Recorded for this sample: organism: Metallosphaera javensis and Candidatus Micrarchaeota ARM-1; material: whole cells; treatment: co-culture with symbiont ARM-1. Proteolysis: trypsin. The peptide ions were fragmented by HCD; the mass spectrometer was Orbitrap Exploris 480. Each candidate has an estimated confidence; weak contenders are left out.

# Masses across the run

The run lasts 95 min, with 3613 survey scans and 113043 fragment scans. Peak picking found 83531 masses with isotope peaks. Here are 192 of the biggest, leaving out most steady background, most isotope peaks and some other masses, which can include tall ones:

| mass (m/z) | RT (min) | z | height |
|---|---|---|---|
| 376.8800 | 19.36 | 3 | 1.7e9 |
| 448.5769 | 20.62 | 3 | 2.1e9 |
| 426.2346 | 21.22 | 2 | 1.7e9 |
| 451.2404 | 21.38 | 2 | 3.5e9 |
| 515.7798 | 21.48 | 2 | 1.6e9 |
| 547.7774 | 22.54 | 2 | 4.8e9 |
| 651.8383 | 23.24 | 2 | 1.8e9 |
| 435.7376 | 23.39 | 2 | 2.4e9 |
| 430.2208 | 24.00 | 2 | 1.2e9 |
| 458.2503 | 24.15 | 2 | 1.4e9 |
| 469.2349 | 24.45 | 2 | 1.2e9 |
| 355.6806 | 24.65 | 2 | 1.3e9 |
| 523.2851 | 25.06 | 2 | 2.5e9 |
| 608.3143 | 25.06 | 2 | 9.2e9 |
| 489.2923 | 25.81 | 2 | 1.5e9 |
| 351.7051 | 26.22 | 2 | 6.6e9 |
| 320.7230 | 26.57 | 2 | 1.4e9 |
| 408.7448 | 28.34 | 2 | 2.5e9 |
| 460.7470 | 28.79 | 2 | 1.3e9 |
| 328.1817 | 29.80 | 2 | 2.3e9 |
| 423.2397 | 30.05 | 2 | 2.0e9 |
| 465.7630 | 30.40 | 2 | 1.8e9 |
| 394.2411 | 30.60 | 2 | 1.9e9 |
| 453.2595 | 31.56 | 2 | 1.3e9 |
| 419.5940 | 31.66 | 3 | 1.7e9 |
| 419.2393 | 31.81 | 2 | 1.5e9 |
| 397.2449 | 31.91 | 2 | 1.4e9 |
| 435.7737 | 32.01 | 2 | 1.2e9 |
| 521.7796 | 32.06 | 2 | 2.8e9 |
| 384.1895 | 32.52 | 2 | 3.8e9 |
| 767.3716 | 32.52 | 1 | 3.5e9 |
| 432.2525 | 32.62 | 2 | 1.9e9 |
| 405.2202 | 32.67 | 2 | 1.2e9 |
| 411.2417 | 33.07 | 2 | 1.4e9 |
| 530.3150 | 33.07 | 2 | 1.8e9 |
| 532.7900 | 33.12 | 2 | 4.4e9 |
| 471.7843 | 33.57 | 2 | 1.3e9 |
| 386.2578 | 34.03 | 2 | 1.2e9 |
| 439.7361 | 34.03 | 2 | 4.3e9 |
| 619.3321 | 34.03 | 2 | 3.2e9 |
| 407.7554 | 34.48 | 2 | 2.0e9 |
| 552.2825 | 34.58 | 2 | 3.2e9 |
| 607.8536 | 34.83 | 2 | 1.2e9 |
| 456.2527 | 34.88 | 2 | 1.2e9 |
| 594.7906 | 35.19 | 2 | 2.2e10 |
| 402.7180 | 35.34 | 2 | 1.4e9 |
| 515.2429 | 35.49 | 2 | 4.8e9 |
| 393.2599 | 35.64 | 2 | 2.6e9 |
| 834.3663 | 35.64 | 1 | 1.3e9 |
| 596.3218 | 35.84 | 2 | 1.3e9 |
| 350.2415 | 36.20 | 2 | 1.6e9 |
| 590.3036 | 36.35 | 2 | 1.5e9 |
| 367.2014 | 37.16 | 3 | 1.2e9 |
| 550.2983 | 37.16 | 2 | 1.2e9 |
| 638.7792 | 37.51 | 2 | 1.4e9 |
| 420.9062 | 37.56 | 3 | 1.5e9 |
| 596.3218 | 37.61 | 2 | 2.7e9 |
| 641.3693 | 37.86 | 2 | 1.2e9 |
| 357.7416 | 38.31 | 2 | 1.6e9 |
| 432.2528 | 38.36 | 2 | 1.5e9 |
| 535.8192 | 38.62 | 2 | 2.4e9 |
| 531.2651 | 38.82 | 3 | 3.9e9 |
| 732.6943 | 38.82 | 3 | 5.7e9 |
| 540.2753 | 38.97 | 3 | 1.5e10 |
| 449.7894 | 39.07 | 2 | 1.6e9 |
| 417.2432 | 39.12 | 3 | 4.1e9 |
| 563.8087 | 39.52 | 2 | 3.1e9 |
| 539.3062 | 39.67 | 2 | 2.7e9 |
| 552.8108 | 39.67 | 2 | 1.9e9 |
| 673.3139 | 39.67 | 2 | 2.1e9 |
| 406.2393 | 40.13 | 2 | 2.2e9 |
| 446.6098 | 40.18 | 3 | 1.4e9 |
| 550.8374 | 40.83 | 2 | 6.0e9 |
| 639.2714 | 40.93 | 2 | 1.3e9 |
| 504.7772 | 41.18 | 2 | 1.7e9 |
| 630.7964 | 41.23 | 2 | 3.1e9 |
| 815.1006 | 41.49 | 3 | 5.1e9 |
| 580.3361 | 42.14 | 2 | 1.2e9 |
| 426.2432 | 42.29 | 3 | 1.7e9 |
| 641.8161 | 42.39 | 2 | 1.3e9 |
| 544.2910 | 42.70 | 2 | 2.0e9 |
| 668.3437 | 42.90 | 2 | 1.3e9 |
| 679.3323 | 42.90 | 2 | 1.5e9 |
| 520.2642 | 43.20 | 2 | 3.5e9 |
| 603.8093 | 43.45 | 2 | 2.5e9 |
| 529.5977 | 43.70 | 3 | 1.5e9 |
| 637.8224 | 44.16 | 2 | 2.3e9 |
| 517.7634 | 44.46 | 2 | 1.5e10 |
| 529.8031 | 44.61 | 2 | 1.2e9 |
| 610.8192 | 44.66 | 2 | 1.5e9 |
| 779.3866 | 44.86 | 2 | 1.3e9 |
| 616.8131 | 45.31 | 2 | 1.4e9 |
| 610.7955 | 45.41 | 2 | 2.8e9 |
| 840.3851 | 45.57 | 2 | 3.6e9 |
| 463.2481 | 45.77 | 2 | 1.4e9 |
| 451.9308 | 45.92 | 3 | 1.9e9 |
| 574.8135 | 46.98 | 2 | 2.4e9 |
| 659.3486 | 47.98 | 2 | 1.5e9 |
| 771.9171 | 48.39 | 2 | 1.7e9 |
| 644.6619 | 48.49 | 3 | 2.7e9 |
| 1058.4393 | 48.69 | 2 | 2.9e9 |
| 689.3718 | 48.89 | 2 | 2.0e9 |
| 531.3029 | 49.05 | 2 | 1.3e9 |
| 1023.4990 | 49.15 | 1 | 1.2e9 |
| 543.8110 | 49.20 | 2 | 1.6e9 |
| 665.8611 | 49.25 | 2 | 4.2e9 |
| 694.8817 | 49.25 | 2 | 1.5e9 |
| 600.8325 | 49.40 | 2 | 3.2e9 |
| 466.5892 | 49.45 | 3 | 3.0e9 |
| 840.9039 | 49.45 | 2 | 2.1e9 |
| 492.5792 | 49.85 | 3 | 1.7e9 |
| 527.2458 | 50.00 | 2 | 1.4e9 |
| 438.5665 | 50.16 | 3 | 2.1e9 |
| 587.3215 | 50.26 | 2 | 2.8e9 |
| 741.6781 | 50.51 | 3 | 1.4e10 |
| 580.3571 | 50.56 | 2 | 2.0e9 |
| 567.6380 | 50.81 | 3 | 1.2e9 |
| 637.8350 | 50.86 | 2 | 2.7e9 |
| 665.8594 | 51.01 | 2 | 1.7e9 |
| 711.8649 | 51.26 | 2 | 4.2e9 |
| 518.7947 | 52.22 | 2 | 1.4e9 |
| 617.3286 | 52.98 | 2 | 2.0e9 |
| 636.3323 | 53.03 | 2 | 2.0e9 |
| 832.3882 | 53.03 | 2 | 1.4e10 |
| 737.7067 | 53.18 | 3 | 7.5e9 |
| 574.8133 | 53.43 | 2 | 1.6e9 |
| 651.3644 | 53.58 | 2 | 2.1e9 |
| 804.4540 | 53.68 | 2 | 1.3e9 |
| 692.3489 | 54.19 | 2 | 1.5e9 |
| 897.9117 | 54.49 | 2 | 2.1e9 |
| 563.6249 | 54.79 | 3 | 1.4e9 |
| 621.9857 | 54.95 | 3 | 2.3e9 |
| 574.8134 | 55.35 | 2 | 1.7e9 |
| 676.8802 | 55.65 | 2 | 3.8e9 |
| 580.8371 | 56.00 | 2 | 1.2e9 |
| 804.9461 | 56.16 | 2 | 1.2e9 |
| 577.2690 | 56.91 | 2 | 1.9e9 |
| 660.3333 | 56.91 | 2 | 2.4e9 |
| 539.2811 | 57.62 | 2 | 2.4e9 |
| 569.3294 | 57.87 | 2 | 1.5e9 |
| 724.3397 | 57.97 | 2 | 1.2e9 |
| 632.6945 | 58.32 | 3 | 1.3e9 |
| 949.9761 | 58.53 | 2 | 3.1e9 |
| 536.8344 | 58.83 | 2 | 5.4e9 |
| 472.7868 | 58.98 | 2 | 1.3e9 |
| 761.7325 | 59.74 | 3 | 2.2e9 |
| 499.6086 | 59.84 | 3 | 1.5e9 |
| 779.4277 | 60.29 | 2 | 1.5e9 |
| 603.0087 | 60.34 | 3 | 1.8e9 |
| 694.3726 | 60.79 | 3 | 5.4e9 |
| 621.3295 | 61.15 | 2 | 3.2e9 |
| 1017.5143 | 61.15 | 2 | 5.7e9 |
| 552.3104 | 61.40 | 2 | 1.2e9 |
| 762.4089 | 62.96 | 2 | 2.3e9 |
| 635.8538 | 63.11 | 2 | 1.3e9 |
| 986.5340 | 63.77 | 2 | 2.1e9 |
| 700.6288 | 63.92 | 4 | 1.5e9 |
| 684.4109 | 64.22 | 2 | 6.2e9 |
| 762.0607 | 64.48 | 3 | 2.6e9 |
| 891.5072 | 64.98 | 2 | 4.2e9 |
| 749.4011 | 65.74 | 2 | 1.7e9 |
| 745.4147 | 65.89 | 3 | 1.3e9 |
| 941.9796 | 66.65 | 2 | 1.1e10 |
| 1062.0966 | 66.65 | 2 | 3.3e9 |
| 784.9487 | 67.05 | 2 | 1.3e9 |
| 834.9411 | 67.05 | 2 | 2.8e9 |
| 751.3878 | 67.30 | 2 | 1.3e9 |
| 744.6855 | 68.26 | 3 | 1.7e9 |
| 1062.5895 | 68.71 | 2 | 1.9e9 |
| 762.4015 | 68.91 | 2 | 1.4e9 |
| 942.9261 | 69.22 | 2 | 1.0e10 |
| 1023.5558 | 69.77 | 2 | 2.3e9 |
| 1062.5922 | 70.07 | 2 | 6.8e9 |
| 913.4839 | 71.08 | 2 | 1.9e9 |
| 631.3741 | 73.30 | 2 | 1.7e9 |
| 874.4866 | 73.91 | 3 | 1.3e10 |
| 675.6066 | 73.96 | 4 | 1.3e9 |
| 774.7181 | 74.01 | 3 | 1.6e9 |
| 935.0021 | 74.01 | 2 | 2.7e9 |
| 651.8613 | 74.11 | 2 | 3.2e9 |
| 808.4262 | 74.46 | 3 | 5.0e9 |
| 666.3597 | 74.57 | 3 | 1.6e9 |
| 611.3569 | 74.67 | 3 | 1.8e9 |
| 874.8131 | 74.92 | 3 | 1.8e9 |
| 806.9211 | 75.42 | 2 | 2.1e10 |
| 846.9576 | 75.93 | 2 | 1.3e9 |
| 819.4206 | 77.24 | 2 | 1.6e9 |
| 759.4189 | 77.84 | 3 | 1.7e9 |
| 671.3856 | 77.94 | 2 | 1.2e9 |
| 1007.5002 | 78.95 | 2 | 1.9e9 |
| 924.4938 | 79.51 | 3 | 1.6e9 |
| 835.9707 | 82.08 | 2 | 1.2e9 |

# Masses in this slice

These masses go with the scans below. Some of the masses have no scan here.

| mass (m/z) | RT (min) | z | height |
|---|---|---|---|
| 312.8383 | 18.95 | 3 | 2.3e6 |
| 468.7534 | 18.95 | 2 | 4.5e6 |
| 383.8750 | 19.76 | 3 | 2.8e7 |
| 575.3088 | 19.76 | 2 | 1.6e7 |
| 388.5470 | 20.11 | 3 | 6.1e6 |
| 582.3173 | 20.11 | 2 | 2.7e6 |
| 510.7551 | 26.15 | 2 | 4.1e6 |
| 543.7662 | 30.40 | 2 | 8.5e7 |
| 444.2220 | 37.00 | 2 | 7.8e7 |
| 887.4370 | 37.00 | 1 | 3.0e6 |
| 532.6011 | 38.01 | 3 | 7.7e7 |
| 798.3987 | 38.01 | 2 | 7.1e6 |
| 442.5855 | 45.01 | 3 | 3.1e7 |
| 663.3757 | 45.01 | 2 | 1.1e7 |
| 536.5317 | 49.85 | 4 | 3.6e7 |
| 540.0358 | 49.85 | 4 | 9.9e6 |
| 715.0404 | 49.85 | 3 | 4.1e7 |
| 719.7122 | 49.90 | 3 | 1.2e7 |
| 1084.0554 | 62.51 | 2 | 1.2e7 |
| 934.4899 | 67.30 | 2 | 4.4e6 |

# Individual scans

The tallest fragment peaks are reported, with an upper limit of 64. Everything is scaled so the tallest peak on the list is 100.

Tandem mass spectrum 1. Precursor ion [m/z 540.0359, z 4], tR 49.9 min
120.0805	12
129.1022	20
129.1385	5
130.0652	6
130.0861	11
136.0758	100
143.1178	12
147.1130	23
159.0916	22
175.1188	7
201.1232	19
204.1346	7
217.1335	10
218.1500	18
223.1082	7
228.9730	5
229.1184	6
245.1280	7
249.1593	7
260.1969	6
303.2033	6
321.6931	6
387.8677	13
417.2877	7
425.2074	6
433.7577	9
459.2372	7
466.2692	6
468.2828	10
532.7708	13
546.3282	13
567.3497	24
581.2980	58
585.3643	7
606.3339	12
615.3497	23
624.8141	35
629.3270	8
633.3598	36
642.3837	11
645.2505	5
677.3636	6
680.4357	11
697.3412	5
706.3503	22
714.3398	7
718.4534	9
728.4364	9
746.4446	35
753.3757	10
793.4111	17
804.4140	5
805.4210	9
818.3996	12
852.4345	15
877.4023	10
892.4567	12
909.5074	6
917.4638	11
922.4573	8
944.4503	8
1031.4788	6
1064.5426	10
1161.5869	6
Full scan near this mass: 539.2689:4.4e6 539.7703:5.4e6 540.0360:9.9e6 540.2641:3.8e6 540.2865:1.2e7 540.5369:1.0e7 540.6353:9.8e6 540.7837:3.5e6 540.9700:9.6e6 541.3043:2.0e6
Marked peaks:
mz,ion
136.0758,imm Y
581.2980,y10²⁺
633.3598,b5
624.8141,y11²⁺
746.4446,b6
147.1130,y1
615.3497,b5-H2O
706.3503,y12²⁺
129.1022,y1-H2O
201.1232,y2-NH3
218.1500,y2
546.3282,b4
387.8677,y10³⁺
532.7708,y9²⁺
818.3996,y7
120.0805,imm F
130.0861,y1-NH3
917.4638,y8
217.1335,int PF-CO
1064.5426,y9
728.4364,b6-H2O
718.4534,a6
245.1280,int PF
459.2372,y8²⁺
1161.5869,y10
909.5074,b7
697.3412,y12-H2O²⁺
Possible peptides:
  K[Methyl]FLE[Methyl]SLYSPFVGREEEAK (confidence 0.90)

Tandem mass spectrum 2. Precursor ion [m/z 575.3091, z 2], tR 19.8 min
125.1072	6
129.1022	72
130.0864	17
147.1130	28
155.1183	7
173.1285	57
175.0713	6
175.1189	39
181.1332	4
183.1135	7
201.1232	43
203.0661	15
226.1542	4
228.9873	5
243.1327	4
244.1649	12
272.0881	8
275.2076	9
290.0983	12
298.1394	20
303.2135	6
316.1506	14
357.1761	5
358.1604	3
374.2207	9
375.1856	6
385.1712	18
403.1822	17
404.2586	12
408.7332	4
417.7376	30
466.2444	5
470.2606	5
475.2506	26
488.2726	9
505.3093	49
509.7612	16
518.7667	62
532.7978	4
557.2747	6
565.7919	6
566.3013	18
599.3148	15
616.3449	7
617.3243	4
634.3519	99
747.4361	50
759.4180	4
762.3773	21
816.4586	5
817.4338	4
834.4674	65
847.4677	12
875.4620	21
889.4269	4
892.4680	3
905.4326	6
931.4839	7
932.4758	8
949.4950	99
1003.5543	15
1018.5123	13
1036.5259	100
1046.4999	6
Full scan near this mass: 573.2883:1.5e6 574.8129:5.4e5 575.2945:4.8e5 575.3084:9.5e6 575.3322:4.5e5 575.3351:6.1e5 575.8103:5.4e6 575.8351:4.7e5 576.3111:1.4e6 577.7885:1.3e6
Marked peaks:
mz,ion
1036.5259,y9
634.3519,y5
949.4950,y8
834.4674,y7
518.7667,y9²⁺
173.1285,a2
747.4361,y6
505.3093,y4
201.1232,b2
175.1189,y1
417.7376,y7²⁺
475.2506,y8²⁺
298.1394,b3-H2O
566.3013,parent-H2O²⁺
385.1712,b4-H2O
403.1822,b4
509.7612,y9-H2O²⁺
203.0661,int SD
316.1506,b3
1018.5123,y9-H2O
404.2586,y3
290.0983,int SDS
374.2207,y6²⁺
932.4758,y8-NH3
272.0881,int SDS-H2O
616.3449,y5-H2O
183.1135,b2-H2O
931.4839,y8-H2O
375.1856,a4
175.0713,int SD-CO
303.2135,y2
466.2444,y8-H2O²⁺
816.4586,y7-H2O
408.7332,y7-H2O²⁺
243.1327,int LE
817.4338,y7-NH3
617.3243,y5-NH3
Possible peptides:
  LSDSLETTKR (confidence 0.99)

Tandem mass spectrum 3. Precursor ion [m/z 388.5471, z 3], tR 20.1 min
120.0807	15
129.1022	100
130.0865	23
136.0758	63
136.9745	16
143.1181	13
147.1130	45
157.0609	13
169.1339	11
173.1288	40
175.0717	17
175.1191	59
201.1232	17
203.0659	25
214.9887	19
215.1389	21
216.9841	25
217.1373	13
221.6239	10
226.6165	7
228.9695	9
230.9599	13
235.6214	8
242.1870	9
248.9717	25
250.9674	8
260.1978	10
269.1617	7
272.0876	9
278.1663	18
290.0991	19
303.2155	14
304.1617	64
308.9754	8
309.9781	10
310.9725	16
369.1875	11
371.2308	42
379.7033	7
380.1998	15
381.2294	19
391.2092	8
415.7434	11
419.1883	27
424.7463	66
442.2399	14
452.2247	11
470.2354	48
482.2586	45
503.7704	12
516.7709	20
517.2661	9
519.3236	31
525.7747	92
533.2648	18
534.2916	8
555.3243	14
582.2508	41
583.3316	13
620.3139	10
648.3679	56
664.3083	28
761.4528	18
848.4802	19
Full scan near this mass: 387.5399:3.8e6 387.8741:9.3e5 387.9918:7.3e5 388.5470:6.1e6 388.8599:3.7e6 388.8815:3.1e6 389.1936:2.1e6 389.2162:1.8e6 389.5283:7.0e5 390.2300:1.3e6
Compared with scan 2, this peptide measures about 14.02 Da heavier. Shared peaks include that scan's b2 and y1. Shifted by that mass, divided by the ion's charge: that scan's y4 to 519.3236, y5 to 648.3679, y6 to 761.4528, y6²⁺ to 381.2294, y7 to 848.4802.
Marked peaks:
mz,ion
525.7747,y9²⁺
424.7463,y7²⁺
175.1191,y1
648.3679,y5
482.2586,y8²⁺
173.1288,a2
519.3236,y4
516.7709,y9-H2O²⁺
381.2294,y6²⁺
848.4802,y7
290.0991,int SDS
761.4528,y6
201.1232,b2
415.7434,y7-H2O²⁺
272.0876,int SDS-H2O
517.2661,y9-NH3²⁺
Possible peptides:
  LSDSLETTK[Methyl]R (confidence 0.60)
  LSDSLE[Methyl]TTKR (confidence 0.05)
These differ only in where the modification sits.

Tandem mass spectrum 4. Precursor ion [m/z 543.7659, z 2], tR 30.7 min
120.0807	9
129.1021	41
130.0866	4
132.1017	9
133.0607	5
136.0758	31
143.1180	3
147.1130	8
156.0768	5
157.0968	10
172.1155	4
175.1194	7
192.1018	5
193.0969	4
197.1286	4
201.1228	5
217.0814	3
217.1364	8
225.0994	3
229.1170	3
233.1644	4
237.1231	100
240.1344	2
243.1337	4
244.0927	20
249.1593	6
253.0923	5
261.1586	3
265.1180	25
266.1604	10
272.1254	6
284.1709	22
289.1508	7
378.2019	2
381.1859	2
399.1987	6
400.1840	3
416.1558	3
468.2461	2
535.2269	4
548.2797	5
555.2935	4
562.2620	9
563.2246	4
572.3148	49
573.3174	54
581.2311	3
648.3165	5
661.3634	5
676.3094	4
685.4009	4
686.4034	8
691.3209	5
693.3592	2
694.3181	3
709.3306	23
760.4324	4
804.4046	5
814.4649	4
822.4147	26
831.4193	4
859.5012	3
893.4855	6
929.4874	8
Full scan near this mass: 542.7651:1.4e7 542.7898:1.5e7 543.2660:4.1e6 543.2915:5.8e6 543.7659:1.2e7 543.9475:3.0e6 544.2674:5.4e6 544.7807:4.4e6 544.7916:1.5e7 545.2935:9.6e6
Marked peaks:
mz,ion
237.1231,a2
129.1021,y1-H2O
136.0758,imm Y
822.4147,y6
265.1180,b2
709.3306,y5
284.1709,y2
266.1604,y2-H2O
562.2620,y4
120.0807,imm F
147.1130,y1
399.1987,y3
804.4046,y6-H2O
691.3209,y5-H2O
253.0923,int DH
130.0866,y1-NH3
233.1644,int LF-CO
563.2246,int FYDH
416.1558,int YDH
261.1586,int LF
225.0994,int DH-CO
381.1859,y3-H2O
378.2019,b3
Possible peptides:
  TYLFYDHK (confidence 0.99)

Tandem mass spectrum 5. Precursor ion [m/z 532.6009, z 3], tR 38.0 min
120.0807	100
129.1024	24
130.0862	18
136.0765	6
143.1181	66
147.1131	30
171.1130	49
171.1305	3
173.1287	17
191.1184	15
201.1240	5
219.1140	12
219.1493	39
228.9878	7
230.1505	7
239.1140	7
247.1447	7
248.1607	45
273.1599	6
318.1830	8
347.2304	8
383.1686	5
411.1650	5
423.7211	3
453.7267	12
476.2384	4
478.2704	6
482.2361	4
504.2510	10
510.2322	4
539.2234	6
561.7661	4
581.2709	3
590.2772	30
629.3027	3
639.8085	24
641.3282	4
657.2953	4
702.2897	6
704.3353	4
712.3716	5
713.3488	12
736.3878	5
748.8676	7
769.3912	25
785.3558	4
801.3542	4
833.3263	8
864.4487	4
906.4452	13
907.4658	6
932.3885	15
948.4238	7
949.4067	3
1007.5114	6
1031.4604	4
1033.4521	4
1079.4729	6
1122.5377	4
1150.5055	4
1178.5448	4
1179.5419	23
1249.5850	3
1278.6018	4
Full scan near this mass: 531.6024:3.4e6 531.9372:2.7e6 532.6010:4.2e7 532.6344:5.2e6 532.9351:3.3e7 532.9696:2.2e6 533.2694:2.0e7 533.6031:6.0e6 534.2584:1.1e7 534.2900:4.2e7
Marked peaks:
mz,ion
120.0807,imm F
143.1181,a2
171.1130,b2
248.1607,y2
219.1493,int VF-CO
147.1131,y1
590.2772,y11²⁺
769.3912,y7
129.1024,y1-H2O
639.8085,y12²⁺
1179.5419,y11
130.0862,y1-NH3
173.1287,int VT-CO
191.1184,int AF-CO
906.4452,y8
713.3488,y13²⁺
453.7267,y8²⁺
219.1140,int AF
504.2510,y9²⁺
318.1830,b3
347.2304,y3
230.1505,y2-H2O
239.1140,int TH
247.1447,int VF
1007.5114,y9
201.1240,int VT
712.3716,y6
411.1650,int GDTH
641.3282,y5
561.7661,y10²⁺
1122.5377,y10
1278.6018,y12
704.3353,y13-H2O²⁺
581.2709,y11-H2O²⁺
1249.5850,b12
Possible peptides:
  AVFVGDTHGAFM[Oxidation]VTK (confidence 0.99)

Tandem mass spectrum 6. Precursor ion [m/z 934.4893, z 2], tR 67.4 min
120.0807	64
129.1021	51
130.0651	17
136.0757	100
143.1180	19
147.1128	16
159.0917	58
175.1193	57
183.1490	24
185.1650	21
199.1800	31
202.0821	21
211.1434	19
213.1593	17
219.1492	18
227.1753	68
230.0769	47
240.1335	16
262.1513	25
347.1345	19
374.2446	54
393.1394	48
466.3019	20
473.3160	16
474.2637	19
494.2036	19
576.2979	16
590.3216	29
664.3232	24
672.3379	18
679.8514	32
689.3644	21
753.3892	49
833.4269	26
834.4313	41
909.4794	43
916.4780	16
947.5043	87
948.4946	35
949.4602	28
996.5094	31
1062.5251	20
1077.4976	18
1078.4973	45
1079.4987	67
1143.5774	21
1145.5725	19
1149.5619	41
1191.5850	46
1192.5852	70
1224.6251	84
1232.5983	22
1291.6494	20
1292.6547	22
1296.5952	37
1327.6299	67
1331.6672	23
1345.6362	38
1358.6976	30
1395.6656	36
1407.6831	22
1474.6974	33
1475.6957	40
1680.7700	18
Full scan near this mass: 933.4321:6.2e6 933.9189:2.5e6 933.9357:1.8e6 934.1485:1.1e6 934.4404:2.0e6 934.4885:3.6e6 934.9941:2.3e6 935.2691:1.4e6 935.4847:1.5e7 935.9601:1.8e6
Marked peaks:
mz,ion
947.5043,y9
1192.5852,b11
227.1753,b2
120.0807,imm F
374.2446,b3
129.1021,y1-H2O
1149.5619,y11
1296.5952,y12
1395.6656,y13
199.1800,a2
833.4269,y8-NH3
1331.6672,y13-CH4SO
1232.5983,y12-CH4SO
1062.5251,y10
474.2637,y9²⁺
473.3160,b4
147.1128,y1
Possible peptides:
  LLFVVM[Oxidation]SDPSSLSESIK (confidence 0.99)

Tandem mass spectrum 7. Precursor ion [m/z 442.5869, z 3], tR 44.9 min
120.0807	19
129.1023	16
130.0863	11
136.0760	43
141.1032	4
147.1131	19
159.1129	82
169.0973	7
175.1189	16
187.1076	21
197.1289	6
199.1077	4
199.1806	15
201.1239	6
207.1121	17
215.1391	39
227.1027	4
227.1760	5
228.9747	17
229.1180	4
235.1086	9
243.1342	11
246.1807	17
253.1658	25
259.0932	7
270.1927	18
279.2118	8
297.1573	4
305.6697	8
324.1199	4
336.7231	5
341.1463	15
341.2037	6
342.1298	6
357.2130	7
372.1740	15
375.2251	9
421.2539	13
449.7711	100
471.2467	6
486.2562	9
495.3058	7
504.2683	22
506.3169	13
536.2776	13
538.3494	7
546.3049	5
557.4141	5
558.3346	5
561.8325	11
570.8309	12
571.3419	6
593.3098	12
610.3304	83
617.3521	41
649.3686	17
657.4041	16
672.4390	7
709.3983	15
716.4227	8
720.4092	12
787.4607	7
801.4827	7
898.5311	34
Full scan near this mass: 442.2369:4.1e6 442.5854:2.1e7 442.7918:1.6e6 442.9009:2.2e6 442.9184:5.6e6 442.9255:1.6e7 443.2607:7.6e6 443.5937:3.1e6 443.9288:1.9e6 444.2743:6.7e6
Marked peaks:
mz,ion
610.3304,b5
617.3521,y5
253.1658,b2-NH3
504.2683,y4
147.1131,y1
270.1927,b2
246.1807,y2
129.1023,y1-H2O
175.1189,b3-H2O²⁺
709.3983,b6
341.1463,int PQD
593.3098,b5-NH3
130.0863,y1-NH3
375.2251,y3
486.2562,y4-H2O
716.4227,y6
305.6697,b5²⁺
357.2130,y3-H2O
495.3058,b4
471.2467,y8-H2O²⁺
297.1573,b5-NH3²⁺
Possible peptides:
  IRPQDVLEEVK (confidence 0.99)

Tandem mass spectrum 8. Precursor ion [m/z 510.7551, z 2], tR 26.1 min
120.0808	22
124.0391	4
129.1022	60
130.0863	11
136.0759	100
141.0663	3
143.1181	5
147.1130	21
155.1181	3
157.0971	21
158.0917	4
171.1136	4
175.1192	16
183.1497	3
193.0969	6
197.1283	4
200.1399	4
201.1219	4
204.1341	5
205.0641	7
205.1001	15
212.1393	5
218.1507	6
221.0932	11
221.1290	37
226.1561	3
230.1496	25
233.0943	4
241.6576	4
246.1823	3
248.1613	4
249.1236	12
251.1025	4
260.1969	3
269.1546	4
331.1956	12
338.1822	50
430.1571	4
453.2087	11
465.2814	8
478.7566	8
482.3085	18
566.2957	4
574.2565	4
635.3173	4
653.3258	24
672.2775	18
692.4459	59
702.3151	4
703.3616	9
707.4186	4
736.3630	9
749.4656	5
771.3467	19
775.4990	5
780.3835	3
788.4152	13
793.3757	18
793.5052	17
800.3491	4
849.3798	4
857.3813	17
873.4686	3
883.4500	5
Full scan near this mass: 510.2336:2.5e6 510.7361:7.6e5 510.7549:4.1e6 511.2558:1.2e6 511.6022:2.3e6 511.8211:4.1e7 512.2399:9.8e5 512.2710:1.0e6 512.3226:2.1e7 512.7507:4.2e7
Marked peaks:
mz,ion
129.1022,y1-H2O
147.1130,y1
130.0863,y1-NH3
703.3616,y6
478.7566,parent-CH4SO²⁺
205.0641,b2
218.1507,y2
201.1219,y2-NH3
200.1399,y2-H2O
873.4686,y8
141.0663,b2-CH4SO
Possible peptides:
  M[Oxidation]GLNEELAK (confidence 0.90)

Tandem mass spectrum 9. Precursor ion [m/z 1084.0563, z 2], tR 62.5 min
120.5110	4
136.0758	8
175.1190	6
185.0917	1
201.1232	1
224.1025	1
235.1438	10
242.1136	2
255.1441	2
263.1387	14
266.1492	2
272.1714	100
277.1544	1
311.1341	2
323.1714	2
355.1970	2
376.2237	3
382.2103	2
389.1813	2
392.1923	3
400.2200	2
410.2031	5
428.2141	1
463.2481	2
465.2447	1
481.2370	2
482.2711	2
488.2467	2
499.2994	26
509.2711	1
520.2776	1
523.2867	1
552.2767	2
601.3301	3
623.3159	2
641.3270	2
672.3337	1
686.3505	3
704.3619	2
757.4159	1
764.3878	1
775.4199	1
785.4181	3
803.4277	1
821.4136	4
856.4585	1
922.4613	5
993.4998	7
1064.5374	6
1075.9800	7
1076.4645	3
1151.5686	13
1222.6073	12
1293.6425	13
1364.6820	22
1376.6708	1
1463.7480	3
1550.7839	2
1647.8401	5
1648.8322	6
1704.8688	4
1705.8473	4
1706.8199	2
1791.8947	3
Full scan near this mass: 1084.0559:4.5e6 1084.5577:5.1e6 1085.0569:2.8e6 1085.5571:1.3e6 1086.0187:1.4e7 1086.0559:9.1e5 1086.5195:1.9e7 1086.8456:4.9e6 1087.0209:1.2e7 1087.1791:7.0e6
Marked peaks:
mz,ion
272.1714,y2
1364.6820,y14
263.1387,b2
1293.6425,y13
1151.5686,y11
1222.6073,y12
235.1438,a2
136.0758,imm Y
993.4998,y9
1648.8322,y17+i
175.1190,y1
1064.5374,y10
1647.8401,y17
922.4613,y8
821.4136,y7
1704.8688,y18
1791.8947,y19
785.4181,b8-H2O
1463.7480,y15
686.3505,b7-H2O
376.2237,b3
601.3301,y5
355.1970,int LSGP
255.1441,y2-NH3
488.2467,y4
1550.7839,y16
242.1136,int SGP
704.3619,b7
224.1025,int SGP-H2O
856.4585,b9-H2O
764.3878,y6
201.1232,int LS
803.4277,b8
185.0917,int PS
520.2776,b5
277.1544,int YL
Possible peptides:
  VYLSGPSVAAASAATGYITDPR (confidence 0.99)

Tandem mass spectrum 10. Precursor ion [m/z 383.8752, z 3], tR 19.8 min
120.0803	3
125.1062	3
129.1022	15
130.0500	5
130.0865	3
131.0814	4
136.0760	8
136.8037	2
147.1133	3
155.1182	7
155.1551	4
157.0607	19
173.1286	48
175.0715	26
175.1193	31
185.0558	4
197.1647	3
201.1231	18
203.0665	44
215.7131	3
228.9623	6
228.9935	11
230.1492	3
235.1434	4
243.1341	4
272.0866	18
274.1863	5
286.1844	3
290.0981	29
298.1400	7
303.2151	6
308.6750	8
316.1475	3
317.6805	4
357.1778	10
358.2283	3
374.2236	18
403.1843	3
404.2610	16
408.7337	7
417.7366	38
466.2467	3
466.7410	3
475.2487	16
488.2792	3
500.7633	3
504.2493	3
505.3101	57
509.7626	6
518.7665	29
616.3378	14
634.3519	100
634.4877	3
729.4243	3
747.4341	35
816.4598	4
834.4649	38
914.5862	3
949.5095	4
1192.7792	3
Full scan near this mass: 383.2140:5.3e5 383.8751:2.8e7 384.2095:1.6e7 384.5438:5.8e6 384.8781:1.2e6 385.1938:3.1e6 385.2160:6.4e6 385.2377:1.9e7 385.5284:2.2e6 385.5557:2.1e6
The same neutral mass as scan 2, in a different charge state and at about the same time. The peaks in common include that scan's y5, y6, y6²⁺, y7, y7²⁺, y8, y8²⁺ and y9²⁺.
Marked peaks:
mz,ion
634.3519,y5
505.3101,y4
173.1286,a2
203.0665,int SD
417.7366,y7²⁺
834.4649,y7
747.4341,y6
175.1193,y1
290.0981,int SDS
518.7665,y9²⁺
175.0715,int SD-CO
374.2236,y6²⁺
272.0866,int SDS-H2O
201.1231,b2
404.2610,y3
475.2487,y8²⁺
616.3378,y5-H2O
308.6750,y5-H2O²⁺
298.1400,b3-H2O
408.7337,y7-H2O²⁺
509.7626,y9-H2O²⁺
303.2151,y2
949.5095,y8
243.1341,int LE
185.0558,int SD-H2O
317.6805,y5²⁺
816.4598,y7-H2O
488.2792,y4-NH3
403.1843,b4
316.1475,b3
466.7410,y8-NH3²⁺
286.1844,y2-NH3
729.4243,y6-H2O
230.1492,int TK
466.2467,y8-H2O²⁺
Possible peptides:
  LSDSLETTKR (confidence 0.99)

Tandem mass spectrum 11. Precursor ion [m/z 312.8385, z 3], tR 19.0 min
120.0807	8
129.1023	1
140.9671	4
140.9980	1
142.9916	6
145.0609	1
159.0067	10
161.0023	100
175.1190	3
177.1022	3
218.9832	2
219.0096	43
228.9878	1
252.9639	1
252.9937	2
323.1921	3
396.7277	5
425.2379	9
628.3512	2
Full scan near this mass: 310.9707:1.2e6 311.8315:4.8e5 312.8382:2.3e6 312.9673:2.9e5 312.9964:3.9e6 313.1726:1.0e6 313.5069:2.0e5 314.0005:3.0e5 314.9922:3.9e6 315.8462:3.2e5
Marked peaks:
mz,ion
425.2379,y7²⁺
120.0807,imm F
396.7277,y6²⁺
323.1921,y5²⁺
175.1190,y1
628.3512,y5-NH3
145.0609,b2
Possible peptides:
  SGFSNIRR (confidence 0.90)

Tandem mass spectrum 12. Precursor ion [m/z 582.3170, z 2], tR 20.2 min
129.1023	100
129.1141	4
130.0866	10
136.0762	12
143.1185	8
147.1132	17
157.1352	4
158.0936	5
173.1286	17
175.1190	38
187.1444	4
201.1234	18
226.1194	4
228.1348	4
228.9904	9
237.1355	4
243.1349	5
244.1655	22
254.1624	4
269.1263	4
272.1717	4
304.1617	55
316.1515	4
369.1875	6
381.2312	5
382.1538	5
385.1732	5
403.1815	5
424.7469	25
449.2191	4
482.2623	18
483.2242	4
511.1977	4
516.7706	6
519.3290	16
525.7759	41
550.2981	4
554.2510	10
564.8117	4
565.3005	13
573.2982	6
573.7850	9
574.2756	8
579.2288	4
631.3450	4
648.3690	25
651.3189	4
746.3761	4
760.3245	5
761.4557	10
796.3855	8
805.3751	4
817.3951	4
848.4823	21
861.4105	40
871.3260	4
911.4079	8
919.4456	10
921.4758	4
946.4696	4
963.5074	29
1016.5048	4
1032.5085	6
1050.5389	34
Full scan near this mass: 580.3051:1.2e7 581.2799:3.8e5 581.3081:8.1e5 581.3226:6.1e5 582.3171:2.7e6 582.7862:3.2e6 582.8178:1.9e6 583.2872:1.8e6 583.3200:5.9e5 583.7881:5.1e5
Compared with scan 10, this peptide measures about 14.02 Da heavier. Shared peaks include that scan's b2, b3, b4 and y1. Moved by the same mass, divided by the ion's charge: that scan's y4 to 519.3290, y5 to 648.3690, y6 to 761.4557, y6²⁺ to 381.2312, y7 to 848.4823.
Marked peaks:
mz,ion
525.7759,y9²⁺
175.1190,y1
1050.5389,y9
963.5074,y8
424.7469,y7²⁺
648.3690,y5
244.1655,int TK[Methyl]
848.4823,y7
482.2623,y8²⁺
201.1234,b2
173.1286,a2
519.3290,y4
761.4557,y6
516.7706,y9-H2O²⁺
158.0936,y1-NH3
381.2312,y6²⁺
403.1815,b4
243.1349,int LE
385.1732,b4-H2O
129.1141,imm R
316.1515,b3
946.4696,y8-NH3
631.3450,y5-NH3
Possible peptides:
  LSDSLETTK[Methyl]R (confidence 0.85)

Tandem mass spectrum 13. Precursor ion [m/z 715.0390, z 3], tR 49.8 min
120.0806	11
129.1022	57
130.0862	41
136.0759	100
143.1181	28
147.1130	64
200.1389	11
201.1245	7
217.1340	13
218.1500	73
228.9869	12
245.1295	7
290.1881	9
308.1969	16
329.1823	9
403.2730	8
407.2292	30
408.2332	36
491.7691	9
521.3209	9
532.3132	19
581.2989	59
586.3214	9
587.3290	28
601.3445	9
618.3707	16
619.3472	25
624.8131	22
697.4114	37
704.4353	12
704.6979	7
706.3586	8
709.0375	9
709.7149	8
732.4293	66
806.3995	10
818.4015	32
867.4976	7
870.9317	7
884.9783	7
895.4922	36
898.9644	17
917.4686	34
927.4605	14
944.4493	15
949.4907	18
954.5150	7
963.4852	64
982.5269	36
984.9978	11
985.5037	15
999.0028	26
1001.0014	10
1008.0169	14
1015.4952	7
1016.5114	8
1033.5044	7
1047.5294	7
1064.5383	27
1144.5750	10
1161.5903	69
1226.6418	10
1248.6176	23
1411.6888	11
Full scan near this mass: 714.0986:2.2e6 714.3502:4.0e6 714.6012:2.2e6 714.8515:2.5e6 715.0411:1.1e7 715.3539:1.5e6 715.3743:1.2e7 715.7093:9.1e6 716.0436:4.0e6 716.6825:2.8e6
Compared with scan 1, this peptide measures about 14.02 Da lighter. The peaks in common include scan 1's y1, y2, y7, y8, y9, y10, y10²⁺ and y11²⁺. Moved by the same mass: scan 1's b4 to 532.3132, b5 to 619.3472, b6 to 732.4293, b7 to 895.4922.
Marked peaks:
mz,ion
136.0759,imm Y
218.1500,y2
1161.5903,y10
732.4293,b6
147.1130,y1
963.4852,b16²⁺
581.2989,y10²⁺
129.1022,y1-H2O
130.0862,y1-NH3
895.4922,b7
982.5269,b8
917.4686,y8
818.4015,y7
1064.5383,y9
999.0028,b17²⁺
619.3472,b5
1248.6176,y11
624.8131,y11²⁺
532.3132,b4
898.9644,b15²⁺
927.4605,y16²⁺
217.1340,int PF-CO
704.4353,a6
200.1389,y2-H2O
1411.6888,y12
120.0806,imm F
1144.5750,y10-NH3
1001.0014,y17²⁺
1226.6418,b10
806.3995,y14²⁺
491.7691,b8²⁺
290.1881,b2
709.0375,parent-H2O³⁺
329.1823,y3-H2O
403.2730,b3
870.9317,y15²⁺
867.4976,a7
245.1295,int PF
201.1245,y2-NH3
Possible peptides:
  K[Methyl]FLESLYSPFVGREEEAK (confidence 0.90)

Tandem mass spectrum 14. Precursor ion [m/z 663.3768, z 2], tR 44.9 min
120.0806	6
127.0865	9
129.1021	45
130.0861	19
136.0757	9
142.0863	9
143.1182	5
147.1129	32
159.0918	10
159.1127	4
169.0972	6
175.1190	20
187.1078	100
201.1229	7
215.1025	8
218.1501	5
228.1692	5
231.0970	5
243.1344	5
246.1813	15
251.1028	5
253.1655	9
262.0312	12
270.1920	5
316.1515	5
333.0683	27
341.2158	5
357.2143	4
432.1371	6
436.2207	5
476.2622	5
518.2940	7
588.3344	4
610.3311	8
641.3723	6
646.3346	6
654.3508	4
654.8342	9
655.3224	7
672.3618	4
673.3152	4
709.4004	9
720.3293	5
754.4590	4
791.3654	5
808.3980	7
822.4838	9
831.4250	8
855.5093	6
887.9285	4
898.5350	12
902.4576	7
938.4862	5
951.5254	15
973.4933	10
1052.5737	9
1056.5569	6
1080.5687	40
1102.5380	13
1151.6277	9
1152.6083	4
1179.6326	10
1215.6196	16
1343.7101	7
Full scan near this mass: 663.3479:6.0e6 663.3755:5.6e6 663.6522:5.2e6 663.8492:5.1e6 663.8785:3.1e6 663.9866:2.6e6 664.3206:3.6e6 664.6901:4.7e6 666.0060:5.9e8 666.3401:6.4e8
Same neutral mass as scan 7, in a different charge state and at about the same time. Recurring here: scan 7's b2, b5, b6, y1 and y2.
Marked peaks:
mz,ion
129.1021,y1-H2O
1080.5687,b9
147.1129,y1
130.0861,y1-NH3
951.5254,b8
246.1813,y2
1179.6326,b10
253.1655,b2-NH3
1052.5737,a9
709.4004,b6
822.4838,b7
610.3311,b5
1056.5569,y9
270.1920,b2
476.2622,b8²⁺
228.1692,y2-H2O
357.2143,y3-H2O
Possible peptides:
  IRPQDVLEEVK (confidence 0.99)

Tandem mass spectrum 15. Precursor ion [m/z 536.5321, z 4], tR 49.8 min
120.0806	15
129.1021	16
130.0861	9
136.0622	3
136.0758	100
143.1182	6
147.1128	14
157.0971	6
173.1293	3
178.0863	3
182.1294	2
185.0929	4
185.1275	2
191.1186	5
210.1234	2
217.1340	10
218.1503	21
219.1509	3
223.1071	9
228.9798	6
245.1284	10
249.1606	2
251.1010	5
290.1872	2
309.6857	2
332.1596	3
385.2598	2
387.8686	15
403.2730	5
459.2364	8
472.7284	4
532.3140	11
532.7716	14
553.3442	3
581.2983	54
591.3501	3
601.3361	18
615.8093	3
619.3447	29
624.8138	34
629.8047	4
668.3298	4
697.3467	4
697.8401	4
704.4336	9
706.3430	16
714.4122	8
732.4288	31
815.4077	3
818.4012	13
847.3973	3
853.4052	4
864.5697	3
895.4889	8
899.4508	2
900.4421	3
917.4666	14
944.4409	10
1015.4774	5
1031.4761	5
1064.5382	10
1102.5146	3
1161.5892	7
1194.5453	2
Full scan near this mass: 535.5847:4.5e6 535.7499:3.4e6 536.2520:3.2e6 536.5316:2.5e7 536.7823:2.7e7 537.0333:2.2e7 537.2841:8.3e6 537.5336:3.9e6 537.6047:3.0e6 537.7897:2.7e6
The same neutral mass as scan 13, at another charge and at about the same time. Recurring here: that scan's y1, y2, y7, y8, y9, y10, y10²⁺ and y11²⁺.
Marked peaks:
mz,ion
136.0758,imm Y
581.2983,y10²⁺
624.8138,y11²⁺
732.4288,b6
619.3447,b5
218.1503,y2
601.3361,b5-H2O
706.3430,y12²⁺
129.1021,y1-H2O
120.0806,imm F
387.8686,y10³⁺
532.7716,y9²⁺
147.1128,y1
917.4666,y8
818.4012,y7
532.3140,b4
1064.5382,y9
217.1340,int PF-CO
245.1284,int PF
130.0861,y1-NH3
704.4336,a6
223.1071,int YS-CO
459.2364,y8²⁺
895.4889,b7
714.4122,b6-H2O
1161.5892,y10
157.0971,int VG
403.2730,b3
251.1010,int YS
697.8401,y12-NH3²⁺
697.3467,y12-H2O²⁺
185.0929,int SP
591.3501,a5
332.1596,int SPF
615.8093,y11-H2O²⁺
900.4421,y8-NH3
385.2598,b3-H2O
899.4508,y8-H2O
290.1872,b2
Possible peptides:
  K[Methyl]FLESLYSPFVGREEEAK (confidence 0.90)

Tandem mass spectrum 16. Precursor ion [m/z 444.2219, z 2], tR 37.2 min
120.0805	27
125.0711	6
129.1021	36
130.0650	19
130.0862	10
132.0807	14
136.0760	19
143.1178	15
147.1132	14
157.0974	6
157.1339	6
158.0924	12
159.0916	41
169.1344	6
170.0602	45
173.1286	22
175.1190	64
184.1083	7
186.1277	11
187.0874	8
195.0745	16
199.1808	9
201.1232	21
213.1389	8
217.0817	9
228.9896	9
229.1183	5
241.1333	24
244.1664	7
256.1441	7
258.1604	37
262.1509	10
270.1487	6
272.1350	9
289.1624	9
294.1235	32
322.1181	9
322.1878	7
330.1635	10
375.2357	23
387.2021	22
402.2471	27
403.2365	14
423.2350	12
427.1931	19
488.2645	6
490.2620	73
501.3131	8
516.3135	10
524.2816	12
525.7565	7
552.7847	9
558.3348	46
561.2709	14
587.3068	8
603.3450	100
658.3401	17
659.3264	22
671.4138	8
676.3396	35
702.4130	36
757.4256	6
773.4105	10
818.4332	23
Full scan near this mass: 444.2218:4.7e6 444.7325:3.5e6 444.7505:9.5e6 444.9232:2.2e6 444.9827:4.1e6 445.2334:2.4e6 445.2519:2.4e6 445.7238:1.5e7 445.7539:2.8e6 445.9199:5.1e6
Marked peaks:
mz,ion
490.2620,y4
175.1190,y1
159.0916,imm W
676.3396,y5
375.2357,y3
387.2021,y6²⁺
195.0745,b2-NH3
158.0924,y1-NH3
330.1635,y5-NH3²⁺
262.1509,y2
184.1083,a2
Possible peptides:
  NPWDLSR (confidence 0.99)

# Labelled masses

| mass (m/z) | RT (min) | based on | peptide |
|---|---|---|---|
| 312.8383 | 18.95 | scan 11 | SGFSNIRR |
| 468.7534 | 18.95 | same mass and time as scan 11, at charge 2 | SGFSNIRR |
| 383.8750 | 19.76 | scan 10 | LSDSLETTKR |
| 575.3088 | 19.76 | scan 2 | LSDSLETTKR |
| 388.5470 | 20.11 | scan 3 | LSDSLETTK[Methyl]R (uncertain) |
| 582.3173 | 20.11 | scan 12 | LSDSLETTK[Methyl]R |
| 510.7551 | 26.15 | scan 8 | M[Oxidation]GLNEELAK |
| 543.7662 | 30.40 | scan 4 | TYLFYDHK |
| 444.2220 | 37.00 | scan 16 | NPWDLSR |
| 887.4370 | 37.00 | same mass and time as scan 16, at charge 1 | NPWDLSR |
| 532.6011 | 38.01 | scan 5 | AVFVGDTHGAFM[Oxidation]VTK |
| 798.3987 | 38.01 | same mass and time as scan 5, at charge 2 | AVFVGDTHGAFM[Oxidation]VTK |
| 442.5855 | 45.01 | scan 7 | IRPQDVLEEVK |
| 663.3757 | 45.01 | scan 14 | IRPQDVLEEVK |
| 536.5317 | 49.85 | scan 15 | K[Methyl]FLESLYSPFVGREEEAK |
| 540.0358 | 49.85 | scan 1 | K[Methyl]FLE[Methyl]SLYSPFVGREEEAK |
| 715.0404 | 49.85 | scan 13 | K[Methyl]FLESLYSPFVGREEEAK |
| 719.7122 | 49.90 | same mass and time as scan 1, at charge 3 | K[Methyl]FLE[Methyl]SLYSPFVGREEEAK |
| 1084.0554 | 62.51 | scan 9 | VYLSGPSVAAASAATGYITDPR |
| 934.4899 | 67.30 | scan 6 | LLFVVM[Oxidation]SDPSSLSESIK |